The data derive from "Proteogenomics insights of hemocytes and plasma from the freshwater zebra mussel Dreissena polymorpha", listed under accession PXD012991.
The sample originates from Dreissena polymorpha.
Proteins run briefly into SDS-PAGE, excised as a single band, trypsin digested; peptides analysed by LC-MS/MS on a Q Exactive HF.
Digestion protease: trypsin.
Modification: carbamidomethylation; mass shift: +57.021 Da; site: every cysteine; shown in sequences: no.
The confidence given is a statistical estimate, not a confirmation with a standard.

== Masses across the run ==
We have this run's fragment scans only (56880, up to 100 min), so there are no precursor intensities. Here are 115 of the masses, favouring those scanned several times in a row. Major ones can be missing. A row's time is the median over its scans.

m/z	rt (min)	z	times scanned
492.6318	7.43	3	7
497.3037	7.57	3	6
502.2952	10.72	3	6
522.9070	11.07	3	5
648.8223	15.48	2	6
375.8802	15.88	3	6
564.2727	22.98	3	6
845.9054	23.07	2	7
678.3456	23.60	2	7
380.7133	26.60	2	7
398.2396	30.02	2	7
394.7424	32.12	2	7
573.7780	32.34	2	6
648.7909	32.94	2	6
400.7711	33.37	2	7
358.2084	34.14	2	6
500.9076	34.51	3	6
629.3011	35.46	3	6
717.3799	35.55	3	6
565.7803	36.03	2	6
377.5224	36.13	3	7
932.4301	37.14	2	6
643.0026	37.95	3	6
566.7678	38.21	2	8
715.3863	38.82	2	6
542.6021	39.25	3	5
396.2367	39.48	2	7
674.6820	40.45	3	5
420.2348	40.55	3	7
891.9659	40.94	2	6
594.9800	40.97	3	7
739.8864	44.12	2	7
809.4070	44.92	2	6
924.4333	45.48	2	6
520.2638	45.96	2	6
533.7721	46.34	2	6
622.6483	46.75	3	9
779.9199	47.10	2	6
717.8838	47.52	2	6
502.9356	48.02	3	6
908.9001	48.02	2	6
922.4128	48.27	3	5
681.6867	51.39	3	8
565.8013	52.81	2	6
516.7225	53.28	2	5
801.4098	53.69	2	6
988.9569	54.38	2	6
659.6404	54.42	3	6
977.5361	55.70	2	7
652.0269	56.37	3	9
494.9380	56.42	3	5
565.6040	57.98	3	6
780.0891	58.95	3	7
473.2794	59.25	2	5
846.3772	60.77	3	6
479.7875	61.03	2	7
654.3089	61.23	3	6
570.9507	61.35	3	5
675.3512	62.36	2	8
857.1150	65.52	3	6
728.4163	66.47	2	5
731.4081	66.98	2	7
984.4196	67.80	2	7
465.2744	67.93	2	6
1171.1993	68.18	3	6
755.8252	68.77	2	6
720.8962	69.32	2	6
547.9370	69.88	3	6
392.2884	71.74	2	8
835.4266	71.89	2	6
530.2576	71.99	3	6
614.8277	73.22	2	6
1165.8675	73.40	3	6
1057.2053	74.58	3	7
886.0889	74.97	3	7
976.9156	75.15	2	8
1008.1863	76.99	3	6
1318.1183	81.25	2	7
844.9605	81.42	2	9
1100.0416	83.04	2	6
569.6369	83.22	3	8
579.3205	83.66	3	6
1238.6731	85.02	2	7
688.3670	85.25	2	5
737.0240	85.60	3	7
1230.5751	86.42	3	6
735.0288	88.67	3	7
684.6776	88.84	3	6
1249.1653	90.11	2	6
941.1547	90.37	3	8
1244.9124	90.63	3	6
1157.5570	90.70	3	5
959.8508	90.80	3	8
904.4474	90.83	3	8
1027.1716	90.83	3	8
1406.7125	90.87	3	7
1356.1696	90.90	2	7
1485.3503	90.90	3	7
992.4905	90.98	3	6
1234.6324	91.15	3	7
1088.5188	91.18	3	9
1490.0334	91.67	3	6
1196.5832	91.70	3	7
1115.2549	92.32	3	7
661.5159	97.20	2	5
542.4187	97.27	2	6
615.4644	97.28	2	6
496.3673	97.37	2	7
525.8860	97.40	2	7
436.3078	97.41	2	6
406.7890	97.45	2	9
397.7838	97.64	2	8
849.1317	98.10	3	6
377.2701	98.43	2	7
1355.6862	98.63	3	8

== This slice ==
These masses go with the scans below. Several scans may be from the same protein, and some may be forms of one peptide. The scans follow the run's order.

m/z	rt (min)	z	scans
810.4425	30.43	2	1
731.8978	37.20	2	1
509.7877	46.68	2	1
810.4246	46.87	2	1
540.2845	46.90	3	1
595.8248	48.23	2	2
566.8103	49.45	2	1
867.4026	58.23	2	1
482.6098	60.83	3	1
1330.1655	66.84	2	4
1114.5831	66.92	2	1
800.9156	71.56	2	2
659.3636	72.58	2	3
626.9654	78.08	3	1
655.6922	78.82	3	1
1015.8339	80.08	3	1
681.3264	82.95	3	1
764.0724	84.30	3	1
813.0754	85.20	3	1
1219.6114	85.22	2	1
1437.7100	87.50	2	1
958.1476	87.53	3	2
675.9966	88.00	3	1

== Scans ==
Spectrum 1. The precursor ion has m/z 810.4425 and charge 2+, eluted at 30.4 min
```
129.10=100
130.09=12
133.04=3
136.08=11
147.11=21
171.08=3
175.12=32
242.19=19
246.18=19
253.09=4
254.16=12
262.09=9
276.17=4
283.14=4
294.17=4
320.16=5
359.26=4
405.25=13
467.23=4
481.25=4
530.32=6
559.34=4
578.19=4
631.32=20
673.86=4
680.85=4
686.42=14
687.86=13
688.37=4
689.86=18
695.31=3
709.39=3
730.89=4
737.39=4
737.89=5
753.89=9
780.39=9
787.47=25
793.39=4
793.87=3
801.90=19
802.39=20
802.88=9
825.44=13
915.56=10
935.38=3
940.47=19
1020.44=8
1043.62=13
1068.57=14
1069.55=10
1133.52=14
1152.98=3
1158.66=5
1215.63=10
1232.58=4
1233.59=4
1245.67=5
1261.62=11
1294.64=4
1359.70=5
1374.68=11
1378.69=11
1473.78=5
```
Peaks accounted for:
| m/z | ion |
|---|---|
| 147.11 | y(1) +K |
| 246.18 | y(2) +V |
| 359.26 | y(3) +I |
| 559.34 | y(5) +AE |
| 825.44 | y(7) +HE |
| 940.47 | y(8) +D |
| 1068.57 | y(9) +K |
| 1215.63 | y(10) +F |
| 1378.69 | y(11) +Y |
| 689.86 | y(11)(2+) |
| 753.89 | y(12)(2+) +K |
| 242.19 | b(2) +LK |
| 405.25 | b(3) +Y |
| 1261.62 | b(10) |
| 631.32 | b(10)(2+) |
| 1374.68 | b(11) +I |
| 687.86 | b(11)(2+) |
| 1473.78 | b(12) +V |
| 737.39 | b(12)(2+) |
| 129.10 | y(1)-18 |
| 130.09 | y(1)-17 |
| 680.85 | y(11)-18(2+) |
| 136.08 | Imm-Y |
| 737.89 | b(12)(2+) 13C |
Candidate: LKYFKDHEAEIVK (0.99)
From: Ras GTPase-activating-like protein IQGAP1 (DPMN_106592, A0A9D4K591)

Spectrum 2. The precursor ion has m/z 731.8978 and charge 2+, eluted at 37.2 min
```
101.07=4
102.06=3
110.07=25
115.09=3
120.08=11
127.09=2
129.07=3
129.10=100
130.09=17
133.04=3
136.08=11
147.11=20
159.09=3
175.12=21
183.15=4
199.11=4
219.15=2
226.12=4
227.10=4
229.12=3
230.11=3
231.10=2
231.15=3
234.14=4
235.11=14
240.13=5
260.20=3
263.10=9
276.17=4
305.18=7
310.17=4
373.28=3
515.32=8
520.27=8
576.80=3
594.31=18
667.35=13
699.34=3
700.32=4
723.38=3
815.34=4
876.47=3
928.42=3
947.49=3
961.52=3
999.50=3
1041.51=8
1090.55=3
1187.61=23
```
Peaks accounted for:
| m/z | ion |
|---|---|
| 147.11 | y(1) +K |
| 260.20 | y(2) +L |
| 373.28 | y(3) +I |
| 961.52 | y(8) |
| 1090.55 | y(9) +E |
| 1187.61 | y(10) +P |
| 594.31 | y(10)(2+) |
| 276.17 | b(2) +KF |
| 129.10 | y(1)-18 |
| 130.09 | y(1)-17 |
| 700.32 | b(6)-18 |
| 723.38 | parent-17(2+) |
| 102.06 | Imm-E |
| 120.08 | Imm-F |
Candidate: KFPESEEKDILK (0.90)
From: Ras GTPase-activating-like protein IQGAP1 (DPMN_106592, A0A9D4K591)

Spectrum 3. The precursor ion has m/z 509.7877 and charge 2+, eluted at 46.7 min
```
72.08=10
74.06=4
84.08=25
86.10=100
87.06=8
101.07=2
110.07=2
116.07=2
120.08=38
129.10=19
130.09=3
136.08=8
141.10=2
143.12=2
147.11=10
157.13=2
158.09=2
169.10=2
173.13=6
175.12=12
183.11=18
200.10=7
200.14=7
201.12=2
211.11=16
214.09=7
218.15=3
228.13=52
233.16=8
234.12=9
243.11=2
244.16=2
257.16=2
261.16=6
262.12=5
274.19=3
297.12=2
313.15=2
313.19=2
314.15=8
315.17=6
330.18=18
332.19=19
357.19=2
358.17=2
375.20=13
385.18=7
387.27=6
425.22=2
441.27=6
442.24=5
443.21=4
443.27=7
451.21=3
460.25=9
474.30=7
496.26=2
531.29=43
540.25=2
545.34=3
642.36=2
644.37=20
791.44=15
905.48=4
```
Peaks accounted for:
| m/z | ion |
|---|---|
| 147.11 | y(1) +K |
| 218.15 | y(2) +A |
| 332.19 | y(3) +N |
| 460.25 | y(4) +Q |
| 531.29 | y(5) +A |
| 644.37 | y(6) +L |
| 791.44 | y(7) +F |
| 905.48 | y(8) +N |
| 228.13 | b(2) +LN |
| 375.20 | b(3) +F |
| 129.10 | y(1)-18 |
| 130.09 | y(1)-17 |
| 201.12 | y(2)-17 |
| 315.17 | y(3)-17 |
| 442.24 | y(4)-18 |
| 211.11 | b(2)-17 |
| 357.19 | b(3)-18 |
| 358.17 | b(3)-17 |
| 200.14 | a(2) |
| 200.10 | internal AQ |
| 233.16 | internal FL-28 |
| 234.12 | internal NF-28 |
| 243.11 | internal QN |
| 261.16 | internal FL |
| 262.12 | internal NF |
| 314.15 | internal AQN |
| 385.18 | internal AQNA |
| 84.08 | Imm-K-17 |
| 86.10 | Imm-L/I |
| 87.06 | Imm-N |
| 101.07 | Imm-Q |
| 120.08 | Imm-F |
Candidate: LNFLAQNAK (0.99)
From: Ras GTPase-activating-like protein IQGAP1 (DPMN_106592, A0A9D4K591)

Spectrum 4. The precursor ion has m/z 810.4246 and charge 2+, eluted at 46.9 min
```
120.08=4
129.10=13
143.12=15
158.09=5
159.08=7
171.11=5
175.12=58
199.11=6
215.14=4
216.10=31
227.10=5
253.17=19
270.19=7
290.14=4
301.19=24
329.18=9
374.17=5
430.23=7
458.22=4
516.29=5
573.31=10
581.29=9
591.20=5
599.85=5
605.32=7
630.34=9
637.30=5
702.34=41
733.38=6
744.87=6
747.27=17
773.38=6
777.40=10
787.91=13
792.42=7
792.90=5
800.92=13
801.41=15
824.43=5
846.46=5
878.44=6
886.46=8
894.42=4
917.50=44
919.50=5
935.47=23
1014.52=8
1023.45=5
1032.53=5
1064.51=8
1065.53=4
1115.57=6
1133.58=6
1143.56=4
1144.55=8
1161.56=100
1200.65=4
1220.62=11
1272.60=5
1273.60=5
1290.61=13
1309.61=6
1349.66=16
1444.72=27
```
Peaks accounted for:
| m/z | ion |
|---|---|
| 175.12 | y(1) +R |
| 290.14 | y(2) +D |
| 605.32 | y(5) +TLT |
| 733.38 | y(6) +Q |
| 846.46 | y(7) +L |
| 917.50 | y(8) +A |
| 1032.53 | y(9) +D |
| 1133.58 | y(10) +T |
| 1220.62 | y(11) +S |
| 1349.66 | y(12) +E |
| 270.19 | b(2) +LR |
| 702.34 | b(6) |
| 773.38 | b(7) +A |
| 886.46 | b(8) +L |
| 1014.52 | b(9) +Q |
| 1115.57 | b(10) +T |
| 1444.72 | b(13) +LTD |
| 158.09 | y(1)-17 |
| 374.17 | y(3)-17 |
| 744.87 | y(13)-17(2+) |
| 253.17 | b(2)-17 |
| 800.92 | parent-18(2+) |
| 801.41 | parent-17(2+) |
| 215.14 | internal TL |
Candidate: LRESTDALQTLTDR picked at isotope +1 (0.99)
From: Ras GTPase-activating-like protein IQGAP1 (DPMN_106592, A0A9D4K591)

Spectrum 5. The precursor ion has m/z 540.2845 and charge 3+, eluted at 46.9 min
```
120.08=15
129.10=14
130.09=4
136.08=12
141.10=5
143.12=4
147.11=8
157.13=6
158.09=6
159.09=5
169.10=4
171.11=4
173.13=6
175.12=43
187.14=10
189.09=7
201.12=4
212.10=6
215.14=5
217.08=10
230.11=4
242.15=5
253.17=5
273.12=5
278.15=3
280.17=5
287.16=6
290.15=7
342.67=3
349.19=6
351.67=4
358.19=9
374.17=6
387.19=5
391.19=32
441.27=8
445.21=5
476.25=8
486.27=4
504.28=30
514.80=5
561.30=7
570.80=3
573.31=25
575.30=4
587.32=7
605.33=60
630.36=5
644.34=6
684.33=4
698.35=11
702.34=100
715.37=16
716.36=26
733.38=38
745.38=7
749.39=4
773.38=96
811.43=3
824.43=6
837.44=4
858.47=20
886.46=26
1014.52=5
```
Peaks accounted for:
| m/z | ion |
|---|---|
| 175.12 | y(1) +R |
| 290.15 | y(2) +D |
| 391.19 | y(3) +T |
| 504.28 | y(4) +L |
| 605.33 | y(5) +T |
| 733.38 | y(6) +Q |
| 486.27 | b(4) |
| 587.32 | b(5) +T |
| 702.34 | b(6) +D |
| 351.67 | b(6)(2+) |
| 773.38 | b(7) +A |
| 387.19 | b(7)(2+) |
| 886.46 | b(8) +L |
| 1014.52 | b(9) +Q |
| 158.09 | y(1)-17 |
| 273.12 | y(2)-17 |
| 374.17 | y(3)-17 |
| 715.37 | y(6)-18 |
| 716.36 | y(6)-17 |
| 358.19 | y(6)-18(2+) |
| 253.17 | b(2)-17 |
| 684.33 | b(6)-18 |
| 342.67 | b(6)-18(2+) |
| 745.38 | a(7) |
| 858.47 | a(8) |
| 187.14 | internal TL-28 |
| 189.09 | internal ST |
| 212.10 | internal QT-18 |
| 215.14 | internal TL |
| 217.08 | internal ES |
| 230.11 | internal QT |
| 242.15 | internal LQ |
Candidate: LRESTDALQTLTDR (0.99)
From: Ras GTPase-activating-like protein IQGAP1 (DPMN_106592, A0A9D4K591)

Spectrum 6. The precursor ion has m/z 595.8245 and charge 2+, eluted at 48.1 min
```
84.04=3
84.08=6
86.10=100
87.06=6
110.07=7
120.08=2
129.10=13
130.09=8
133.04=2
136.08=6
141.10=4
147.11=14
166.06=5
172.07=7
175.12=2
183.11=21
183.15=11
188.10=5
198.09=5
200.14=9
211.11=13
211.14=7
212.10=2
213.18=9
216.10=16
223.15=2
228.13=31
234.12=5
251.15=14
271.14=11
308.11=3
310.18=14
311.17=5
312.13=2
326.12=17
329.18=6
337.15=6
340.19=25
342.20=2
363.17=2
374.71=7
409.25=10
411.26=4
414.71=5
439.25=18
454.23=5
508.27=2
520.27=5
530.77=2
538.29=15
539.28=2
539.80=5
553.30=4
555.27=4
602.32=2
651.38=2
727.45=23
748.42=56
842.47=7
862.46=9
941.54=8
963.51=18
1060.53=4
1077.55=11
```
Peaks accounted for:
| m/z | ion |
|---|---|
| 147.11 | y(1) +K |
| 310.18 | y(2) +Y |
| 409.25 | y(3) +V |
| 538.29 | y(4) +E |
| 651.38 | y(5) +I |
| 748.42 | y(6) +P |
| 374.71 | y(6)(2+) |
| 862.46 | y(7) +N |
| 963.51 | y(8) +T |
| 1077.55 | y(9) +N |
| 539.28 | y(9)(2+) |
| 228.13 | b(2) +IN |
| 329.18 | b(3) +T |
| 129.10 | y(1)-18 |
| 130.09 | y(1)-17 |
| 520.27 | y(4)-18 |
| 1060.53 | y(9)-17 |
| 530.77 | y(9)-17(2+) |
| 211.11 | b(2)-17 |
| 311.17 | b(3)-18 |
| 200.14 | a(2) |
| 183.15 | internal PI-28 |
| 188.10 | internal NT-28 |
| 198.09 | internal NT-18 |
| 211.14 | internal PI |
| 212.10 | internal NP |
| 216.10 | internal NT |
| 340.19 | internal PIE |
| 342.20 | internal IEV |
| 439.25 | internal PIEV |
| 454.23 | internal NPIE |
| 602.32 | internal PIEVY |
| 84.04 | Imm-E-18 |
| 84.08 | Imm-K-17 |
| 86.10 | Imm-L/I |
| 87.06 | Imm-N |
| 136.08 | Imm-Y |
Candidate: INTNPIEVYK (0.99)
From: Ras GTPase-activating-like protein IQGAP1 (DPMN_106592, A0A9D4K591)

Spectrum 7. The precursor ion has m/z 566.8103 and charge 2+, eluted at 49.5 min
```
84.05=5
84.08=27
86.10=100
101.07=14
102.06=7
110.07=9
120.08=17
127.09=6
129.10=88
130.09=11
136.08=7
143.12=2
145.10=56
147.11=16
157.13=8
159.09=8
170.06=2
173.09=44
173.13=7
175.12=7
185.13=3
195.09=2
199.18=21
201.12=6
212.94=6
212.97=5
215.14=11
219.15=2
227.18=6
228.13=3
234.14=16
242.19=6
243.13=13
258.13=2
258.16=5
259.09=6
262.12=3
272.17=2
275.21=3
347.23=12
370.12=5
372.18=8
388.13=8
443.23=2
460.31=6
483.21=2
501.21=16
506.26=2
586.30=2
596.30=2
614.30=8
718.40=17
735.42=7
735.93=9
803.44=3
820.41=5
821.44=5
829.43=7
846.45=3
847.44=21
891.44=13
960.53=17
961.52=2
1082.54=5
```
Peaks accounted for:
| m/z | ion |
|---|---|
| 147.11 | y(1) +K |
| 234.14 | y(2) +S |
| 347.23 | y(3) +I |
| 460.31 | y(4) +I |
| 718.40 | y(6) +EE |
| 847.44 | y(7) +E |
| 960.53 | y(8) +L |
| 173.09 | b(2) +TA |
| 129.10 | y(1)-18 |
| 130.09 | y(1)-17 |
| 829.43 | y(7)-18 |
| 145.10 | a(2) |
| 157.13 | internal AL-28 |
| 173.13 | internal IS-28 |
| 185.13 | internal AL |
| 199.18 | internal II-28 |
| 201.12 | internal IS |
| 215.14 | internal LE-28 |
| 227.18 | internal II |
| 243.13 | internal LE |
| 259.09 | internal EE |
| 370.12 | internal EEE-18 |
| 372.18 | internal LEE |
| 388.13 | internal EEE |
| 84.05 | Imm-E-18 |
| 84.08 | Imm-K-17 |
| 86.10 | Imm-L/I |
| 102.06 | Imm-E |
Candidate: TALEEEIISK (0.99)
From: Ras GTPase-activating-like protein IQGAP1 (DPMN_106592, A0A9D4K591)

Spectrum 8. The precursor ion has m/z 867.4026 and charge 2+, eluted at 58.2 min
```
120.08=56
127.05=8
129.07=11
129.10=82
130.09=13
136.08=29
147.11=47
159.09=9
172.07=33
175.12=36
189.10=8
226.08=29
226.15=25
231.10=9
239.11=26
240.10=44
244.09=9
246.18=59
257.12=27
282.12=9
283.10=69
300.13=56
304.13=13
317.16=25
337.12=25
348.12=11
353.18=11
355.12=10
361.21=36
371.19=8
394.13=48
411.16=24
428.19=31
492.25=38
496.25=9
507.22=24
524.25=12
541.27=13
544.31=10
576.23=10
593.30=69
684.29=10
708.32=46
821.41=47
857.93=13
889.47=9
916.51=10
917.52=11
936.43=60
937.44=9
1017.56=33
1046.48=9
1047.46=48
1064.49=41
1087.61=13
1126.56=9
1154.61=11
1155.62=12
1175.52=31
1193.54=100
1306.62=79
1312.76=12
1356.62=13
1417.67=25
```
Peaks accounted for:
| m/z | ion |
|---|---|
| 147.11 | y(1) +K |
| 246.18 | y(2) +V |
| 361.21 | y(3) +D |
| 492.25 | y(4) +M |
| 593.30 | y(5) +T |
| 708.32 | y(6) +D |
| 821.41 | y(7) +L |
| 936.43 | y(8) +D |
| 1064.49 | y(9) +Q |
| 1193.54 | y(10) +E |
| 1306.62 | y(11) +L |
| 172.07 | b(2) +GN |
| 300.13 | b(3) +Q |
| 428.19 | b(4) +Q |
| 541.27 | b(5) +L |
| 129.10 | y(1)-18 |
| 130.09 | y(1)-17 |
| 1046.48 | y(9)-18 |
| 1047.46 | y(9)-17 |
| 1175.52 | y(10)-18 |
| 282.12 | b(3)-18 |
| 283.10 | b(3)-17 |
| 411.16 | b(4)-17 |
| 524.25 | b(5)-17 |
| 257.12 | internal QQ |
| 348.12 | internal DTM |
| 353.18 | internal QLE-18 |
| 371.19 | internal QLE |
Candidate: GNQQLEQDLDTMDVK (0.99)
From: Ras GTPase-activating-like protein IQGAP1 (DPMN_106592, A0A9D4K591)

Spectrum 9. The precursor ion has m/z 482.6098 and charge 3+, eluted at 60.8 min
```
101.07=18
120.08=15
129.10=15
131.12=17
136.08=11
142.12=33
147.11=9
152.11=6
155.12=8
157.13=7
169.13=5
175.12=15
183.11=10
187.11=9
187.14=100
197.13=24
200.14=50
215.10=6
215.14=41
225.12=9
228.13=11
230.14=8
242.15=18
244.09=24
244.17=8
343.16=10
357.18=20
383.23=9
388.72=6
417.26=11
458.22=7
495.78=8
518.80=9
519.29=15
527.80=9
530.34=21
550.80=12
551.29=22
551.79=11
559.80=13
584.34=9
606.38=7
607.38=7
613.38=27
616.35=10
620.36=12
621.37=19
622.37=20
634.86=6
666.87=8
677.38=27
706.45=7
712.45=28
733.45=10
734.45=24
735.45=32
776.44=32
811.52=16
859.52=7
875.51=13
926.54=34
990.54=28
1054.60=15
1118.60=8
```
Peaks accounted for:
| m/z | ion |
|---|---|
| 147.11 | y(1) +K |
| 417.26 | y(3) +NR |
| 530.34 | y(4) +L |
| 677.38 | y(5) +M[Oxidation] |
| 776.44 | y(6) +V |
| 388.72 | y(6)(2+) |
| 875.51 | y(7) +V |
| 990.54 | y(8) +D |
| 495.78 | y(8)(2+) |
| 1118.60 | y(9) +Q |
| 559.80 | y(9)(2+) |
| 616.35 | y(10)(2+) +L |
| 666.87 | y(11)(2+) +T |
| 215.14 | b(2) +IT |
| 129.10 | y(1)-18 |
| 613.38 | y(5)-64 |
| 712.45 | y(6)-64 |
| 811.52 | y(7)-64 |
| 926.54 | y(8)-64 |
| 1054.60 | y(9)-64 |
| 527.80 | y(9)-64(2+) |
| 550.80 | y(9)-18(2+) |
| 551.29 | y(9)-17(2+) |
| 584.34 | y(10)-64(2+) |
| 197.13 | b(2)-18 |
| 187.14 | a(2) |
| 343.16 | internal QDV |
| 357.18 | internal LQD |
| 458.22 | internal TLQD |
| 101.07 | Imm-Q |
Candidate: ITLQDVVM[Oxidation]LNRK (0.99)
From: Ras GTPase-activating-like protein IQGAP1 (DPMN_106592, A0A9D4K591)

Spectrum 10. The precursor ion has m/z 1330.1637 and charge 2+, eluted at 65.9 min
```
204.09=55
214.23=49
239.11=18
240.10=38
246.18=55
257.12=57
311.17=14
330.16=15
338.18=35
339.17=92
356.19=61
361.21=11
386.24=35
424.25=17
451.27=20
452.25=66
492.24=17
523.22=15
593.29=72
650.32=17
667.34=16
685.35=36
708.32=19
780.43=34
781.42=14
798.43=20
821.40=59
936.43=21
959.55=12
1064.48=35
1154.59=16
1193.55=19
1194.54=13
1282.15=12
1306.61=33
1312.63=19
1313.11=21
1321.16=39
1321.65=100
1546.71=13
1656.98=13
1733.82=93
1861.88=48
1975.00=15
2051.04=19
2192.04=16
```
Compared with scan 8, the neutral mass is about 925.52 Da heavier. Recurring here: that scan's y(4), y(5), y(6), y(7), y(8), y(9), y(10) and y(11).
Peaks accounted for:
| m/z | ion |
|---|---|
| 246.18 | y(2) +VK |
| 361.21 | y(3) +D |
| 492.24 | y(4) +M |
| 593.29 | y(5) +T |
| 708.32 | y(6) +D |
| 821.40 | y(7) +L |
| 936.43 | y(8) +D |
| 1064.48 | y(9) +Q |
| 1193.55 | y(10) +E |
| 1306.61 | y(11) +L |
| 1733.82 | y(15) |
| 1861.88 | y(16) +K |
| 1975.00 | y(17) +I |
| 257.12 | b(2) +QQ |
| 356.19 | b(3) +V |
| 685.35 | b(6) +ISE |
| 798.43 | b(7) +I |
| 239.11 | b(2)-18 |
| 240.10 | b(2)-17 |
| 338.18 | b(3)-18 |
| 339.17 | b(3)-17 |
| 451.27 | b(4)-18 |
| 452.25 | b(4)-17 |
| 667.34 | b(6)-18 |
| 780.43 | b(7)-18 |
| 781.42 | b(7)-17 |
| 1321.16 | parent-18(2+) |
| 1321.65 | parent-17(2+) |
| 330.16 | internal ISE |
Candidate: QQVISEIKGNQQLEQDLDTMDVK (0.99)
From: Ras GTPase-activating-like protein IQGAP1 (DPMN_106592, A0A9D4K591)

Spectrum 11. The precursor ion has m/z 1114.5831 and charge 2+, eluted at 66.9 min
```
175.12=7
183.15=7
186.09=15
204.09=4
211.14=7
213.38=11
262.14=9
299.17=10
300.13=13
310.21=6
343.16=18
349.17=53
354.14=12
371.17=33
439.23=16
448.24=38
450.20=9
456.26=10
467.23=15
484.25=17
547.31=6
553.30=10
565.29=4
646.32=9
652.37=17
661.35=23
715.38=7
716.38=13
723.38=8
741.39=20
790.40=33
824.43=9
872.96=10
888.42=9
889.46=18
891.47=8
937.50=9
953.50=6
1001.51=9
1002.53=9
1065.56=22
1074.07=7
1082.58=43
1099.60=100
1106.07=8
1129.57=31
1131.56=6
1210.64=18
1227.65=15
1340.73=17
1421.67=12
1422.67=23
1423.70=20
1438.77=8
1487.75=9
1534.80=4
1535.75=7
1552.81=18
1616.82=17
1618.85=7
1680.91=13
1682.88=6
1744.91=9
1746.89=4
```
Peaks accounted for:
| m/z | ion |
|---|---|
| 262.14 | y(2) +DK |
| 349.17 | y(3) +S |
| 448.24 | y(4) +V |
| 547.31 | y(5) +V |
| 661.35 | y(6) +N |
| 790.40 | y(7) +E |
| 889.46 | y(8) +V |
| 1099.60 | y(10) +PL |
| 1227.65 | y(11) +Q |
| 1340.73 | y(12) +L |
| 1616.82 | y(14) +EM[Oxidation] |
| 1744.91 | y(15) +K |
| 872.96 | y(15)(2+) |
| 186.09 | b(2) +GQ |
| 300.13 | b(3) +N |
| 371.17 | b(4) +A |
| 484.25 | b(5) +L |
| 741.39 | b(7) +KE |
| 888.42 | b(8) +M[Oxidation] |
| 1001.51 | b(9) +L |
| 1129.57 | b(10) +Q |
| 565.29 | b(10)(2+) |
| 1438.77 | b(13) +PLV |
| 1082.58 | y(10)-17 |
| 1210.64 | y(11)-17 |
| 1552.81 | y(14)-64 |
| 1680.91 | y(15)-64 |
| 354.14 | b(4)-17 |
| 467.23 | b(5)-17 |
| 723.38 | b(7)-18 |
| 824.43 | b(8)-64 |
| 937.50 | b(9)-64 |
| 1065.56 | b(10)-64 |
| 456.26 | a(5) |
| 1106.07 | parent-17(2+) |
| 183.15 | internal PL-28 |
| 211.14 | internal PL |
| 299.17 | internal NAL |
| 310.21 | internal PLV |
| 553.30 | internal PLVEN |
| 652.37 | internal PLVENV |
Candidate: GQNALKEM[Oxidation]LQPLVENVVSDK (0.99)
From: Ras GTPase-activating-like protein IQGAP1 (DPMN_106592, A0A9D4K591)

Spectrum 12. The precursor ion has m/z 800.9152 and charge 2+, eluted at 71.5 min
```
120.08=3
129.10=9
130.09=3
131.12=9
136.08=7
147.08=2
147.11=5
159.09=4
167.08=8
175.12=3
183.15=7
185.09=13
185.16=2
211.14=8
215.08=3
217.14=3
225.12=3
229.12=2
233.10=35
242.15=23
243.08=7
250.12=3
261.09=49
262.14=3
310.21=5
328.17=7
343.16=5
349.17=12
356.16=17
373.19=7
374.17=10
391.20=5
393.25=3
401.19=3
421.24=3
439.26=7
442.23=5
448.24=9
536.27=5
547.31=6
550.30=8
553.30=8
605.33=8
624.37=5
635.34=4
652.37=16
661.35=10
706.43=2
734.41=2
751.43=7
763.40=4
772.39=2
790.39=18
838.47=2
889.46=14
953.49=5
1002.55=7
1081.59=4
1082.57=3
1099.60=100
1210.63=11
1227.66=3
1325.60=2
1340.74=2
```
Against scan 11, the neutral mass is about 627.34 Da lighter. The peaks in common include scan 11's y(4), y(5), y(6), y(7), y(8), y(10), y(11) and y(12). Moved by the same mass: scan 11's b(8) to 261.09 (b(2) here), b(9) to 374.17 (b(3) here).
Peaks accounted for:
| m/z | ion |
|---|---|
| 147.11 | y(1) +K |
| 262.14 | y(2) +D |
| 349.17 | y(3) +S |
| 448.24 | y(4) +V |
| 547.31 | y(5) +V |
| 661.35 | y(6) +N |
| 790.39 | y(7) +E |
| 889.46 | y(8) +V |
| 1002.55 | y(9) +L |
| 1099.60 | y(10) +P |
| 550.30 | y(10)(2+) |
| 1227.66 | y(11) +Q |
| 1340.74 | y(12) +L |
| 261.09 | b(2) +EM |
| 374.17 | b(3) +L |
| 129.10 | y(1)-18 |
| 130.09 | y(1)-17 |
| 772.39 | y(7)-18 |
| 1081.59 | y(10)-18 |
| 1082.57 | y(10)-17 |
| 1210.63 | y(11)-17 |
| 605.33 | y(11)-18(2+) |
| 243.08 | b(2)-18 |
| 356.16 | b(3)-18 |
| 233.10 | a(2) |
| 183.15 | internal PL-28 |
| 211.14 | internal PL |
| 229.12 | internal VE |
| 242.15 | internal LQ |
| 310.21 | internal PLV |
| 343.16 | internal VEN |
| 373.19 | internal MLQ |
| 439.26 | internal PLVE |
| 442.23 | internal VENV |
| 553.30 | internal PLVEN |
| 652.37 | internal PLVENV |
Candidate: EMLQPLVENVVSDK (0.99)
From: Ras GTPase-activating-like protein IQGAP1 (DPMN_106592, A0A9D4K591)

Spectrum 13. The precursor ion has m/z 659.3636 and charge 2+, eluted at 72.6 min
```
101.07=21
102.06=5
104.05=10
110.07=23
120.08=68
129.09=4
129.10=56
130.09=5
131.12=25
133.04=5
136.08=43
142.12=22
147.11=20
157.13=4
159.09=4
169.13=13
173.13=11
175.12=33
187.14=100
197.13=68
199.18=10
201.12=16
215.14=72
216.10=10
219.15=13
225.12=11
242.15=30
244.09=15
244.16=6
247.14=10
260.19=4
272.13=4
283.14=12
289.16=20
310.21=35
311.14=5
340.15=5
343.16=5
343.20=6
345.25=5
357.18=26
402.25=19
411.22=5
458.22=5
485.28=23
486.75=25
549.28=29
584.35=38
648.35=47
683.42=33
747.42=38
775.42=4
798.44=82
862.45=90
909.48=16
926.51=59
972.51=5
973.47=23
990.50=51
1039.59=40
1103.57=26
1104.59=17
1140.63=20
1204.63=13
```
Relative to scan 9, this peptide measures about 128.09 Da lighter. The peaks in common include scan 9's b(2). Shifted by that mass: that scan's y(3) to 289.16 (y(2) here), y(4) to 402.25 (y(3) here), y(5) to 549.28 (y(4) here), y(6) to 648.35 (y(5) here), y(7) to 747.42 (y(6) here).
Peaks accounted for:
| m/z | ion |
|---|---|
| 175.12 | y(1) +R |
| 289.16 | y(2) +N |
| 402.25 | y(3) +L |
| 549.28 | y(4) +M[Oxidation] |
| 648.35 | y(5) +V |
| 747.42 | y(6) +V |
| 862.45 | y(7) +D |
| 990.50 | y(8) +Q |
| 1204.63 | y(10) +TL |
| 215.14 | b(2) +IT |
| 272.13 | y(2)-17 |
| 485.28 | y(4)-64 |
| 584.35 | y(5)-64 |
| 683.42 | y(6)-64 |
| 798.44 | y(7)-64 |
| 926.51 | y(8)-64 |
| 973.47 | y(8)-17 |
| 486.75 | y(8)-18(2+) |
| 1039.59 | y(9)-64 |
| 197.13 | b(2)-18 |
| 310.21 | b(3)-18 |
| 187.14 | a(2) |
| 216.10 | internal QD-28 |
| 242.15 | internal LQ |
| 244.09 | internal QD |
| 343.16 | internal QDV |
| 343.20 | internal TLQ |
| 357.18 | internal LQD |
| 458.22 | internal TLQD |
| 101.07 | Imm-Q |
| 104.05 | Imm-M |
Candidate: ITLQDVVM[Oxidation]LNR (0.99)
From: Ras GTPase-activating-like protein IQGAP1 (DPMN_106592, A0A9D4K591)

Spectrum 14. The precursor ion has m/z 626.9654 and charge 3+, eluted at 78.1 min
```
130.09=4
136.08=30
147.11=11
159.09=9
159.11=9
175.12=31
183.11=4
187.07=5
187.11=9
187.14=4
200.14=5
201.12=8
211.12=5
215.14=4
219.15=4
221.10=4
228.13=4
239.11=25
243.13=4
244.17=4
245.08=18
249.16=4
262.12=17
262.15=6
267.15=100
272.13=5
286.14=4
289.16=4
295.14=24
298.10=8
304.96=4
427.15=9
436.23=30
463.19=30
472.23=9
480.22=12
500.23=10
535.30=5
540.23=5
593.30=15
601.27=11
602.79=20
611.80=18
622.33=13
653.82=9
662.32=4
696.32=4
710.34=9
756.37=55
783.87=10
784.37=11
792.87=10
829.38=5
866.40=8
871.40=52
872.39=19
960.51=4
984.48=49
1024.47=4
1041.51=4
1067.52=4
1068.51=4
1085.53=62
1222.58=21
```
Peaks accounted for:
| m/z | ion |
|---|---|
| 175.12 | y(1) +R |
| 262.15 | y(2) +S |
| 480.22 | y(3) +W[Dioxidation] |
| 593.30 | y(4) +L |
| 756.37 | y(5) +Y |
| 871.40 | y(6) +D |
| 984.48 | y(7) +I |
| 1085.53 | y(8) +T |
| 1222.58 | y(9) +H |
| 611.80 | y(9)(2+) |
| 662.32 | y(10)(2+) +T |
| 792.87 | y(12)(2+) +FN |
| 866.40 | y(13)(2+) +F |
| 295.14 | b(2) +FF |
| 463.19 | y(3)-17 |
| 1067.52 | y(8)-18 |
| 602.79 | y(9)-18(2+) |
| 710.34 | y(11)-18(2+) |
| 783.87 | y(12)-18(2+) |
| 267.15 | a(2) |
| 187.14 | internal TI-28 |
| 211.12 | internal TH-28 |
| 215.14 | internal TI |
| 221.10 | internal TH-18 |
| 239.11 | internal TH |
| 262.12 | internal FN |
| 136.08 | Imm-Y |
| 159.09 | Imm-W |
| 784.37 | y(12)-18(2+) 13C |
Candidate: FFFNTHTIDYLW[Dioxidation]SR (0.90)
From: Ras GTPase-activating-like protein IQGAP1 (DPMN_106592, A0A9D4K591)

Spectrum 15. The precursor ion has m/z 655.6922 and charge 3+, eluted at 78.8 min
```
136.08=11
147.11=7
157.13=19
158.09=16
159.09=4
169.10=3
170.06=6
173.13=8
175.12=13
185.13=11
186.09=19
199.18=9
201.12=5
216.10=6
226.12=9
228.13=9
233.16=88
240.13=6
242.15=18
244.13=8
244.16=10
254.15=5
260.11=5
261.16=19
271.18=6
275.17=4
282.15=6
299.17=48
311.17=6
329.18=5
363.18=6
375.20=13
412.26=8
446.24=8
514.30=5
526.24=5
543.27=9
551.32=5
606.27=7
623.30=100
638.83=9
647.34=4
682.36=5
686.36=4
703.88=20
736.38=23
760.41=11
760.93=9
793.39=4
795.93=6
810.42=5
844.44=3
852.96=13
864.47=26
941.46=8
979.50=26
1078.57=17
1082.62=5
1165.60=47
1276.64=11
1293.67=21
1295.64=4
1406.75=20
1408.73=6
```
Peaks accounted for:
| m/z | ion |
|---|---|
| 175.12 | y(1) +R |
| 363.18 | y(3) +GM |
| 526.24 | y(4) +Y |
| 623.30 | y(5) +P |
| 736.38 | y(6) +I |
| 864.47 | y(7) +K |
| 979.50 | y(8) +D |
| 1078.57 | y(9) +V |
| 1165.60 | y(10) +S |
| 1293.67 | y(11) +Q |
| 647.34 | y(11)(2+) |
| 1406.75 | y(12) +L |
| 703.88 | y(12)(2+) |
| 760.41 | y(13)(2+) +I |
| 795.93 | y(14)(2+) +A |
| 852.96 | y(15)(2+) +N |
| 261.16 | b(2) +FL |
| 375.20 | b(3) +N |
| 446.24 | b(4) +A |
| 158.09 | y(1)-17 |
| 606.27 | y(5)-17 |
| 1276.64 | y(11)-17 |
| 638.83 | y(11)-17(2+) |
| 844.44 | y(15)-17(2+) |
| 233.16 | a(2) |
| 157.13 | internal AI-28 |
| 185.13 | internal AI |
| 186.09 | internal NA |
| 216.10 | internal QS |
| 228.13 | internal LN |
| 242.15 | internal LQ |
| 244.13 | internal DK |
| 299.17 | internal LNA |
| 311.17 | internal LQS-18 |
| 329.18 | internal LQS |
| 412.26 | internal LNAI |
| 136.08 | Imm-Y |
Candidate: FLNAILQSVDKIPYGMR (0.99)
From: Ras GTPase-activating-like protein IQGAP1 (DPMN_106592, A0A9D4K591)

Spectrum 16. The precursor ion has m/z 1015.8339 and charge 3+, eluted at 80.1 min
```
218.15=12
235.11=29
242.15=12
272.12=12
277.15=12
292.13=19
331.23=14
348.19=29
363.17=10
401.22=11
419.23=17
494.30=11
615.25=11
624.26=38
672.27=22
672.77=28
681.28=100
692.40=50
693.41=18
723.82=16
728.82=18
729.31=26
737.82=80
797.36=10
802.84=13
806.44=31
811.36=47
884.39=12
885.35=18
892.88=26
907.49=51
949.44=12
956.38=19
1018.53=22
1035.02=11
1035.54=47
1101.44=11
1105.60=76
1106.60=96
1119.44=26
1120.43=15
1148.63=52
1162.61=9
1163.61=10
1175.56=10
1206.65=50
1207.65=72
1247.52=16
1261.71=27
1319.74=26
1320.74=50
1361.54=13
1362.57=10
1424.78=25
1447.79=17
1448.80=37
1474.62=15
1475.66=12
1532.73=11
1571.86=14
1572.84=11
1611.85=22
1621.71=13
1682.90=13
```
Peaks accounted for:
| m/z | ion |
|---|---|
| 218.15 | y(2) +AK |
| 331.23 | y(3) +L |
| 494.30 | y(4) +Y |
| 692.40 | y(6) +PT |
| 806.44 | y(7) +N |
| 907.49 | y(8) +T |
| 1035.54 | y(9) +Q |
| 1148.63 | y(10) +L |
| 1261.71 | y(11) +L |
| 1424.78 | y(12) +Y |
| 1571.86 | y(13) +F |
| 885.35 | b(7) |
| 956.38 | b(8) +A |
| 1119.44 | b(9) +Y |
| 1247.52 | b(10) +Q |
| 624.26 | b(10)(2+) |
| 1361.54 | b(11) +N |
| 681.28 | b(11)(2+) |
| 1474.62 | b(12) +L |
| 737.82 | b(12)(2+) |
| 1621.71 | b(13) +F |
| 811.36 | b(13)(2+) |
| 892.88 | b(14)(2+) +Y |
| 949.44 | b(15)(2+) +L |
| 1018.53 | y(9)-17 |
| 1101.44 | b(9)-18 |
| 615.25 | b(10)-18(2+) |
| 672.27 | b(11)-18(2+) |
| 672.77 | b(11)-17(2+) |
| 728.82 | b(12)-18(2+) |
| 729.31 | b(12)-17(2+) |
| 802.84 | b(13)-17(2+) |
| 884.39 | b(14)-17(2+) |
| 235.11 | internal AY |
| 242.15 | internal LQ |
| 277.15 | internal YL |
| 292.13 | internal YQ |
| 348.19 | internal YLA |
| 363.17 | internal AYQ |
Candidate: ESHDRMEAYQNLFYLLQTNPTYLAK (0.99)
From: Ras GTPase-activating-like protein IQGAP1 (DPMN_106592, A0A9D4K591)

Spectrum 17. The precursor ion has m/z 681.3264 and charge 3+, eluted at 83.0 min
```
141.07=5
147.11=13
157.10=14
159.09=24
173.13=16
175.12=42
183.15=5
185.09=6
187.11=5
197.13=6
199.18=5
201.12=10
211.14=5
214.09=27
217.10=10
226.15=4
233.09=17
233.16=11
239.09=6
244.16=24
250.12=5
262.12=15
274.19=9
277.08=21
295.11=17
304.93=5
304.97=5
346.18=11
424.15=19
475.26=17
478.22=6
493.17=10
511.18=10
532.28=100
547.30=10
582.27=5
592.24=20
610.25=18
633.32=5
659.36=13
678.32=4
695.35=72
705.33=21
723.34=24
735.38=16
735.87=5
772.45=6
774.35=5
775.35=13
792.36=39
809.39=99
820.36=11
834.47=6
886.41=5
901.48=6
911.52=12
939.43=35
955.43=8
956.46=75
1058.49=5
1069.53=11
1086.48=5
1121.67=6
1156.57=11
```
Peaks accounted for:
| m/z | ion |
|---|---|
| 175.12 | y(1) +R |
| 274.19 | y(2) +V |
| 475.26 | y(4) +SN |
| 532.28 | y(5) +G |
| 695.35 | y(6) +Y |
| 809.39 | y(7) +N |
| 956.46 | y(8) +F |
| 1069.53 | y(9) +L |
| 1156.57 | y(10) +S |
| 295.11 | b(2) +FM[Oxidation] |
| 424.15 | b(3) +E |
| 511.18 | b(4) +S |
| 610.25 | b(5) +V |
| 723.34 | b(6) +I |
| 886.41 | b(7) +Y |
| 678.32 | y(6)-17 |
| 792.36 | y(7)-17 |
| 939.43 | y(8)-17 |
| 493.17 | b(4)-18 |
| 592.24 | b(5)-18 |
| 705.33 | b(6)-18 |
| 955.43 | b(8)-18 |
| 173.13 | internal SL-28 |
| 187.11 | internal SV |
| 201.12 | internal SL |
| 262.12 | internal FN |
| 277.08 | internal M[Oxidation]E |
Candidate: FM[Oxidation]ESVIYSLFNYGSNVR (0.99)
From: Ras GTPase-activating-like protein IQGAP1 (DPMN_106592, A0A9D4K591)

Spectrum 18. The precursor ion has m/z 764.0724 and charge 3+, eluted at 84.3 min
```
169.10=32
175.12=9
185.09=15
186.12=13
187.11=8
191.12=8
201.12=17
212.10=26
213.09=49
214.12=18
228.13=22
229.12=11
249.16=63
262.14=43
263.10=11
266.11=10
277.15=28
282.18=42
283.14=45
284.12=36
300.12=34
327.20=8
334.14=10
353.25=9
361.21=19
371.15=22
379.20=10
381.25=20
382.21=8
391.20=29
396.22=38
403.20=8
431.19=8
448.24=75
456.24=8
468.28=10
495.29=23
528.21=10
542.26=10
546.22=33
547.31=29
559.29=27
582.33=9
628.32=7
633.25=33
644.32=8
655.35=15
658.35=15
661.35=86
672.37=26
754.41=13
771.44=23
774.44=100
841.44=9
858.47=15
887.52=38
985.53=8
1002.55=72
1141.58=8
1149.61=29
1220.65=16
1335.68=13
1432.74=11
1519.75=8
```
Peaks accounted for:
| m/z | ion |
|---|---|
| 262.14 | y(2) +DK |
| 361.21 | y(3) +V |
| 448.24 | y(4) +S |
| 547.31 | y(5) +V |
| 661.35 | y(6) +N |
| 774.44 | y(7) +I |
| 887.52 | y(8) +I |
| 1002.55 | y(9) +D |
| 1149.61 | y(10) +F |
| 1220.65 | y(11) +A |
| 1335.68 | y(12) +D |
| 1432.74 | y(13) +P |
| 1519.75 | y(14) +S |
| 277.15 | b(2) +YI |
| 391.20 | b(3) +N |
| 559.29 | b(5) +PA |
| 672.37 | b(6) +I |
| 771.44 | b(7) +V |
| 858.47 | b(8) +S |
| 1141.58 | b(11) +PDA |
| 644.32 | y(6)-17 |
| 542.26 | b(5)-17 |
| 655.35 | b(6)-17 |
| 754.41 | b(7)-17 |
| 841.44 | b(8)-17 |
| 249.16 | a(2) |
| 169.10 | internal PA |
| 185.09 | internal SP |
| 186.12 | internal NV-28 |
| 187.11 | internal VS |
| 201.12 | internal DI-28 |
| 212.10 | internal NP |
| 213.09 | internal PD |
| 214.12 | internal NV |
| 228.13 | internal IN |
| 229.12 | internal DI |
| 263.10 | internal FD |
| 282.18 | internal PAI |
| 283.14 | internal NPA |
| 284.12 | internal PDA |
| 300.12 | internal SPD |
| 327.20 | internal INV |
| 334.14 | internal DAF |
| 371.15 | internal SPDA |
| 381.25 | internal PAIV |
| 396.22 | internal INPA |
| 431.19 | internal PDAF |
| 456.24 | internal DIIN |
| 468.28 | internal PAIVS |
| 546.22 | internal PDAFD |
Candidate: YINPAIVSPDAFDIINVSVDK (0.99)
From: Ras GTPase-activating-like protein IQGAP1 (DPMN_106592, A0A9D4K591)

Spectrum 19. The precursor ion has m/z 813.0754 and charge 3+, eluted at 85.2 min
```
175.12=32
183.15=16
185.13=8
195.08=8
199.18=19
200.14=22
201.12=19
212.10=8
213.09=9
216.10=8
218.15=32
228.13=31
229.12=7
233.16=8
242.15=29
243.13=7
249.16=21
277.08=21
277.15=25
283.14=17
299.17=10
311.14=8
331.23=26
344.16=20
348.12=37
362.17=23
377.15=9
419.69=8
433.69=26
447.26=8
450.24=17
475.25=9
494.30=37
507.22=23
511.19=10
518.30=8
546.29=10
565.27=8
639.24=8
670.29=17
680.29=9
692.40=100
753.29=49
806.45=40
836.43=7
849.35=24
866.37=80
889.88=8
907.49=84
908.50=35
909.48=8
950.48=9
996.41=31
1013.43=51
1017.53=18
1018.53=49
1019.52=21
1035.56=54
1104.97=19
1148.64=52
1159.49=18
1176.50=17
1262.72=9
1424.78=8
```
Relative to scan 16, the neutral mass is about 608.28 Da lighter. The peaks in common include that scan's y(3), y(4), y(6), y(7), y(8), y(9), y(10) and y(12). Shifted by that mass: scan 16's b(10) to 639.24 (b(5) here), b(13) to 1013.43 (b(8) here).
Peaks accounted for:
| m/z | ion |
|---|---|
| 218.15 | y(2) +AK |
| 331.23 | y(3) +L |
| 494.30 | y(4) +Y |
| 692.40 | y(6) +PT |
| 806.45 | y(7) +N |
| 907.49 | y(8) +T |
| 1035.56 | y(9) +Q |
| 1148.64 | y(10) +L |
| 1424.78 | y(12) +YL |
| 277.08 | b(2) +M[Oxidation]E |
| 348.12 | b(3) +A |
| 511.19 | b(4) +Y |
| 639.24 | b(5) +Q |
| 753.29 | b(6) +N |
| 866.37 | b(7) +L |
| 1013.43 | b(8) +F |
| 1176.50 | b(9) +Y |
| 200.14 | y(2)-18 |
| 201.12 | y(2)-17 |
| 1017.53 | y(9)-18 |
| 1018.53 | y(9)-17 |
| 213.09 | b(2)-64 |
| 849.35 | b(7)-17 |
| 996.41 | b(8)-17 |
| 1159.49 | b(9)-17 |
| 185.13 | internal LA |
| 212.10 | internal NP |
| 216.10 | internal TN |
| 228.13 | internal NL |
| 242.15 | internal LQ |
| 249.16 | internal YL-28 |
| 277.15 | internal YL |
| 283.14 | internal FY-28 |
| 311.14 | internal FY |
| 344.16 | internal QTN |
| 362.17 | internal PTY |
| 475.25 | internal PTYL |
| 518.30 | internal YLLQ |
| 546.29 | internal PTYLA |
Candidate: M[Oxidation]EAYQNLFYLLQTNPTYLAK (0.99)
From: Ras GTPase-activating-like protein IQGAP1 (DPMN_106592, A0A9D4K591)

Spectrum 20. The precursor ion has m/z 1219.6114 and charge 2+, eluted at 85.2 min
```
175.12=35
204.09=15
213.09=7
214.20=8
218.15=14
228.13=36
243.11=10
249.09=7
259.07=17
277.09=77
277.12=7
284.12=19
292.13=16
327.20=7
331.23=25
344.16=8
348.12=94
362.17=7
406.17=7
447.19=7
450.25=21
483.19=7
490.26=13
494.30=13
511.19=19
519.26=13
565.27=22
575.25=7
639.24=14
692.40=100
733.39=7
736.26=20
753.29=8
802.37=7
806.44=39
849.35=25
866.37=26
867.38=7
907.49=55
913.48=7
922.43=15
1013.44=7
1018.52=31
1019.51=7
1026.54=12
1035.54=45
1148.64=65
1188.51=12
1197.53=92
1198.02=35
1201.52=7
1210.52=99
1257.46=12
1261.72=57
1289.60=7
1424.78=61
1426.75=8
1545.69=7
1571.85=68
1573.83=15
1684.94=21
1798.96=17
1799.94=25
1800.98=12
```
Peaks accounted for:
| m/z | ion |
|---|---|
| 218.15 | y(2) +AK |
| 331.23 | y(3) +L |
| 494.30 | y(4) +Y |
| 692.40 | y(6) +PT |
| 806.44 | y(7) +N |
| 907.49 | y(8) +T |
| 1035.54 | y(9) +Q |
| 1148.64 | y(10) +L |
| 1261.72 | y(11) +L |
| 1424.78 | y(12) +Y |
| 1571.85 | y(13) +F |
| 1684.94 | y(14) +L |
| 1798.96 | y(15) +N |
| 277.09 | b(2) +M[Oxidation]E |
| 348.12 | b(3) +A |
| 511.19 | b(4) +Y |
| 639.24 | b(5) +Q |
| 753.29 | b(6) +N |
| 866.37 | b(7) +L |
| 1013.44 | b(8) +F |
| 1289.60 | b(10) +YL |
| 1018.52 | y(9)-17 |
| 213.09 | b(2)-64 |
| 259.07 | b(2)-18 |
| 284.12 | b(3)-64 |
| 447.19 | b(4)-64 |
| 575.25 | b(5)-64 |
| 736.26 | b(6)-17 |
| 802.37 | b(7)-64 |
| 849.35 | b(7)-17 |
| 249.09 | a(2) |
| 483.19 | a(4) |
| 228.13 | internal NL |
| 243.11 | internal QN |
| 292.13 | internal YQ |
| 344.16 | internal QTN |
| 362.17 | internal PTY |
| 406.17 | internal YQN |
| 519.26 | internal YQNL |
Candidate: M[Oxidation]EAYQNLFYLLQTNPTYLAK picked at isotope +1 (0.99)
From: Ras GTPase-activating-like protein IQGAP1 (DPMN_106592, A0A9D4K591)

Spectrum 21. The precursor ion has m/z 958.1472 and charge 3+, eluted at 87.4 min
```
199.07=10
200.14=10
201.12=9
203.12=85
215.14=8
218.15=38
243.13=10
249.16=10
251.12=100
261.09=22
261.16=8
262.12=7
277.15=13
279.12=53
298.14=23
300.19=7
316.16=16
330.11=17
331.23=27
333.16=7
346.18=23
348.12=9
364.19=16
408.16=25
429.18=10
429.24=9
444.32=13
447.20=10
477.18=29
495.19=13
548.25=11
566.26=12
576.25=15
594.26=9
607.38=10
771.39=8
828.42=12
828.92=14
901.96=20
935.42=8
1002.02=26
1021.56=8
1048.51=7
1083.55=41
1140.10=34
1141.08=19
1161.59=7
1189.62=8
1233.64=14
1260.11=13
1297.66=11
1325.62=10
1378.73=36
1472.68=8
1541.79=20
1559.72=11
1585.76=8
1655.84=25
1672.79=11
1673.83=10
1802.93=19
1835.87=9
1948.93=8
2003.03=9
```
Peaks accounted for:
| m/z | ion |
|---|---|
| 218.15 | y(2) +AK |
| 331.23 | y(3) +L |
| 444.32 | y(4) +L |
| 607.38 | y(5) +Y |
| 1021.56 | y(8) +REE |
| 1378.73 | y(12) |
| 1541.79 | y(13) +Y |
| 1655.84 | y(14) +N |
| 828.42 | y(14)(2+) |
| 901.96 | y(15)(2+) +F |
| 2003.03 | y(17) +SL |
| 1002.02 | y(17)(2+) |
| 1083.55 | y(18)(2+) +Y |
| 1140.10 | y(19)(2+) +I |
| 1189.62 | y(20)(2+) +V |
| 1297.66 | y(22)(2+) +ES |
| 279.12 | b(2) +FM |
| 408.16 | b(3) +E |
| 495.19 | b(4) +S |
| 594.26 | b(5) +V |
| 200.14 | y(2)-18 |
| 201.12 | y(2)-17 |
| 477.18 | b(4)-18 |
| 576.25 | b(5)-18 |
| 251.12 | a(2) |
| 249.16 | internal IY-28 |
| 261.09 | internal ME |
| 261.16 | internal LF |
| 262.12 | internal FN |
| 277.15 | internal IY |
| 300.19 | internal SVI |
| 330.11 | internal MES-18 |
| 346.18 | internal IYS-18 |
| 348.12 | internal MES |
| 364.19 | internal IYS |
| 828.92 | y(14)(2+) 13C |
Candidate: FMESVIYSLFNYGSNVREEYLLAK (0.99)
From: Ras GTPase-activating-like protein IQGAP1 (DPMN_106592, A0A9D4K591)

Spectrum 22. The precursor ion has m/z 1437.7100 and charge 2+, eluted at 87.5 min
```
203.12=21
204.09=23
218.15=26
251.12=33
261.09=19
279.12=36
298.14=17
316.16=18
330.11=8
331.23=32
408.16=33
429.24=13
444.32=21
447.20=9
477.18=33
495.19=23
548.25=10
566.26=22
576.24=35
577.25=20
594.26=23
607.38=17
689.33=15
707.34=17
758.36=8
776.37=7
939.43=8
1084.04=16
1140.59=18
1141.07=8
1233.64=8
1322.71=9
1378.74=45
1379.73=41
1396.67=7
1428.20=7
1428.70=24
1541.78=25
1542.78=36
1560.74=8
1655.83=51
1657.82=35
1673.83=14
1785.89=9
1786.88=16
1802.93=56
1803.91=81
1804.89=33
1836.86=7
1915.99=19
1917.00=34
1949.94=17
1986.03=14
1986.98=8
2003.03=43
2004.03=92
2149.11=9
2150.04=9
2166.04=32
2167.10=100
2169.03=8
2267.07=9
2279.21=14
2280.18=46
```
Peaks accounted for:
| m/z | ion |
|---|---|
| 218.15 | y(2) +AK |
| 331.23 | y(3) +L |
| 444.32 | y(4) +L |
| 607.38 | y(5) +Y |
| 1322.71 | y(11) |
| 1379.73 | y(12) +G |
| 1542.78 | y(13) +Y |
| 1803.91 | y(15) +FN |
| 1917.00 | y(16) +L |
| 2004.03 | y(17) +S |
| 2167.10 | y(18) +Y |
| 1084.04 | y(18)(2+) |
| 2280.18 | y(19) +I |
| 1140.59 | y(19)(2+) |
| 1233.64 | y(21)(2+) +SV |
| 279.12 | b(2) +FM |
| 408.16 | b(3) +E |
| 495.19 | b(4) +S |
| 594.26 | b(5) +V |
| 707.34 | b(6) +I |
| 2267.07 | b(19) |
| 1785.89 | y(15)-18 |
| 1786.88 | y(15)-17 |
| 1986.03 | y(17)-18 |
| 1986.98 | y(17)-17 |
| 2150.04 | y(18)-17 |
| 477.18 | b(4)-18 |
| 576.24 | b(5)-18 |
| 689.33 | b(6)-18 |
| 939.43 | b(8)-18 |
| 251.12 | a(2) |
| 566.26 | a(5) |
| 1428.20 | parent-18(2+) |
| 1428.70 | parent-17(2+) |
| 261.09 | internal ME |
Candidate: FMESVIYSLFNYGSN[Deamidated]VREEYLLAK picked at isotope +1 (0.70) or FMESVIYSLFN[Deamidated]YGSNVREEYLLAK picked at isotope +1 (0.20)
From: Ras GTPase-activating-like protein IQGAP1 (DPMN_106592, A0A9D4K591)

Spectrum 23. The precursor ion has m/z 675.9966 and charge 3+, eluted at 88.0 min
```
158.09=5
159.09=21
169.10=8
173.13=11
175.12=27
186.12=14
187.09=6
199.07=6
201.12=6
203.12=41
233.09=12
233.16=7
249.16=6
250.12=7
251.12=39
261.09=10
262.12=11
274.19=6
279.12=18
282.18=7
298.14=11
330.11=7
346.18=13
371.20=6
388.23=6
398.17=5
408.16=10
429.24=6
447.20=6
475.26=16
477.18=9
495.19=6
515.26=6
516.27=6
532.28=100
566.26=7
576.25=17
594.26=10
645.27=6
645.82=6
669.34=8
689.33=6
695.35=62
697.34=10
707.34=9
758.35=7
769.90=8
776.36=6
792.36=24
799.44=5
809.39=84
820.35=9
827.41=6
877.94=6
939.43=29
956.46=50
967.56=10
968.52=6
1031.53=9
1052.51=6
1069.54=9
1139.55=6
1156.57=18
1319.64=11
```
Compared with scan 17, the neutral mass is about 15.99 Da lighter. Recurring here: that scan's y(2), y(4), y(5), y(6), y(7), y(8), y(9) and y(10). Shifted by that mass: scan 17's b(2) to 279.12, b(3) to 408.16, b(4) to 495.19, b(5) to 594.26, b(6) to 707.34.
Peaks accounted for:
| m/z | ion |
|---|---|
| 175.12 | y(1) +R |
| 274.19 | y(2) +V |
| 388.23 | y(3) +N |
| 475.26 | y(4) +S |
| 532.28 | y(5) +G |
| 695.35 | y(6) +Y |
| 809.39 | y(7) +N |
| 956.46 | y(8) +F |
| 1069.54 | y(9) +L |
| 1156.57 | y(10) +S |
| 1319.64 | y(11) +Y |
| 279.12 | b(2) +FM |
| 408.16 | b(3) +E |
| 495.19 | b(4) +S |
| 594.26 | b(5) +V |
| 707.34 | b(6) +I |
| 158.09 | y(1)-17 |
| 371.20 | y(3)-17 |
| 515.26 | y(5)-17 |
| 792.36 | y(7)-17 |
| 1139.55 | y(10)-17 |
| 477.18 | b(4)-18 |
| 576.25 | b(5)-18 |
| 689.33 | b(6)-18 |
| 939.43 | b(8)-18 |
| 1052.51 | b(9)-18 |
| 251.12 | a(2) |
| 566.26 | a(5) |
| 173.13 | internal SL-28 |
| 201.12 | internal SL |
| 233.09 | internal ME-28 |
| 261.09 | internal ME |
| 262.12 | internal FN |
Candidate: FMESVIYSLFNYGSNVR (0.99)
From: Ras GTPase-activating-like protein IQGAP1 (DPMN_106592, A0A9D4K591)

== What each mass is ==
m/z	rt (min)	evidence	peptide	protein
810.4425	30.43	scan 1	LKYFKDHEAEIVK	Ras GTPase-activating-like protein IQGAP1 (A0A9D4K591)
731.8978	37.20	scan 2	KFPESEEKDILK	Ras GTPase-activating-like protein IQGAP1 (A0A9D4K591)
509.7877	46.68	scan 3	LNFLAQNAK	Ras GTPase-activating-like protein IQGAP1 (A0A9D4K591)
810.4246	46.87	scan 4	LRESTDALQTLTDR picked at isotope +1	Ras GTPase-activating-like protein IQGAP1 (A0A9D4K591)
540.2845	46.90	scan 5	LRESTDALQTLTDR	Ras GTPase-activating-like protein IQGAP1 (A0A9D4K591)
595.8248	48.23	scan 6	INTNPIEVYK	Ras GTPase-activating-like protein IQGAP1 (A0A9D4K591)
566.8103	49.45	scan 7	TALEEEIISK	Ras GTPase-activating-like protein IQGAP1 (A0A9D4K591)
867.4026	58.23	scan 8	GNQQLEQDLDTMDVK	Ras GTPase-activating-like protein IQGAP1 (A0A9D4K591)
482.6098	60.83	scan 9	ITLQDVVM[Oxidation]LNRK	Ras GTPase-activating-like protein IQGAP1 (A0A9D4K591)
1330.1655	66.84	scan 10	QQVISEIKGNQQLEQDLDTMDVK	Ras GTPase-activating-like protein IQGAP1 (A0A9D4K591)
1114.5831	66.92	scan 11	GQNALKEM[Oxidation]LQPLVENVVSDK	Ras GTPase-activating-like protein IQGAP1 (A0A9D4K591)
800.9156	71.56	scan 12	EMLQPLVENVVSDK	Ras GTPase-activating-like protein IQGAP1 (A0A9D4K591)
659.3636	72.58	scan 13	ITLQDVVM[Oxidation]LNR	Ras GTPase-activating-like protein IQGAP1 (A0A9D4K591)
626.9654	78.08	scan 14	FFFNTHTIDYLW[Dioxidation]SR	Ras GTPase-activating-like protein IQGAP1 (A0A9D4K591)
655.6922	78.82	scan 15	FLNAILQSVDKIPYGMR	Ras GTPase-activating-like protein IQGAP1 (A0A9D4K591)
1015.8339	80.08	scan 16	ESHDRMEAYQNLFYLLQTNPTYLAK	Ras GTPase-activating-like protein IQGAP1 (A0A9D4K591)
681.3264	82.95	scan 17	FM[Oxidation]ESVIYSLFNYGSNVR	Ras GTPase-activating-like protein IQGAP1 (A0A9D4K591)
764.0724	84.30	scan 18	YINPAIVSPDAFDIINVSVDK	Ras GTPase-activating-like protein IQGAP1 (A0A9D4K591)
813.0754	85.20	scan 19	M[Oxidation]EAYQNLFYLLQTNPTYLAK	Ras GTPase-activating-like protein IQGAP1 (A0A9D4K591)
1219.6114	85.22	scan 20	M[Oxidation]EAYQNLFYLLQTNPTYLAK picked at isotope +1	Ras GTPase-activating-like protein IQGAP1 (A0A9D4K591)
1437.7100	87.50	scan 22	FMESVIYSLFNYGSN[Deamidated]VREEYLLAK picked at isotope +1 (uncertain)	Ras GTPase-activating-like protein IQGAP1 (A0A9D4K591)
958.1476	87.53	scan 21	FMESVIYSLFNYGSNVREEYLLAK	Ras GTPase-activating-like protein IQGAP1 (A0A9D4K591)
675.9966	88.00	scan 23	FMESVIYSLFNYGSNVR	Ras GTPase-activating-like protein IQGAP1 (A0A9D4K591)

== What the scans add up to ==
- Scans 1, 2, 3, 4, 5, 6, 7, 8, 9, 10, 11, 12, 13, 14, 15, 16, 17, 18, 19, 20, 21, 22 and 23: 19 peptides of Ras GTPase-activating-like protein IQGAP1 (DPMN_106592, A0A9D4K591). These scans cover residues 818-831, 921-929, 951-963, 1016-1038, 1047-1058, 1086-1110, 1123-1146, 1150-1159, 1186-1205, 1209-1218, 1253-1283, 1296-1307 and 1317-1337 of its 1609 residues.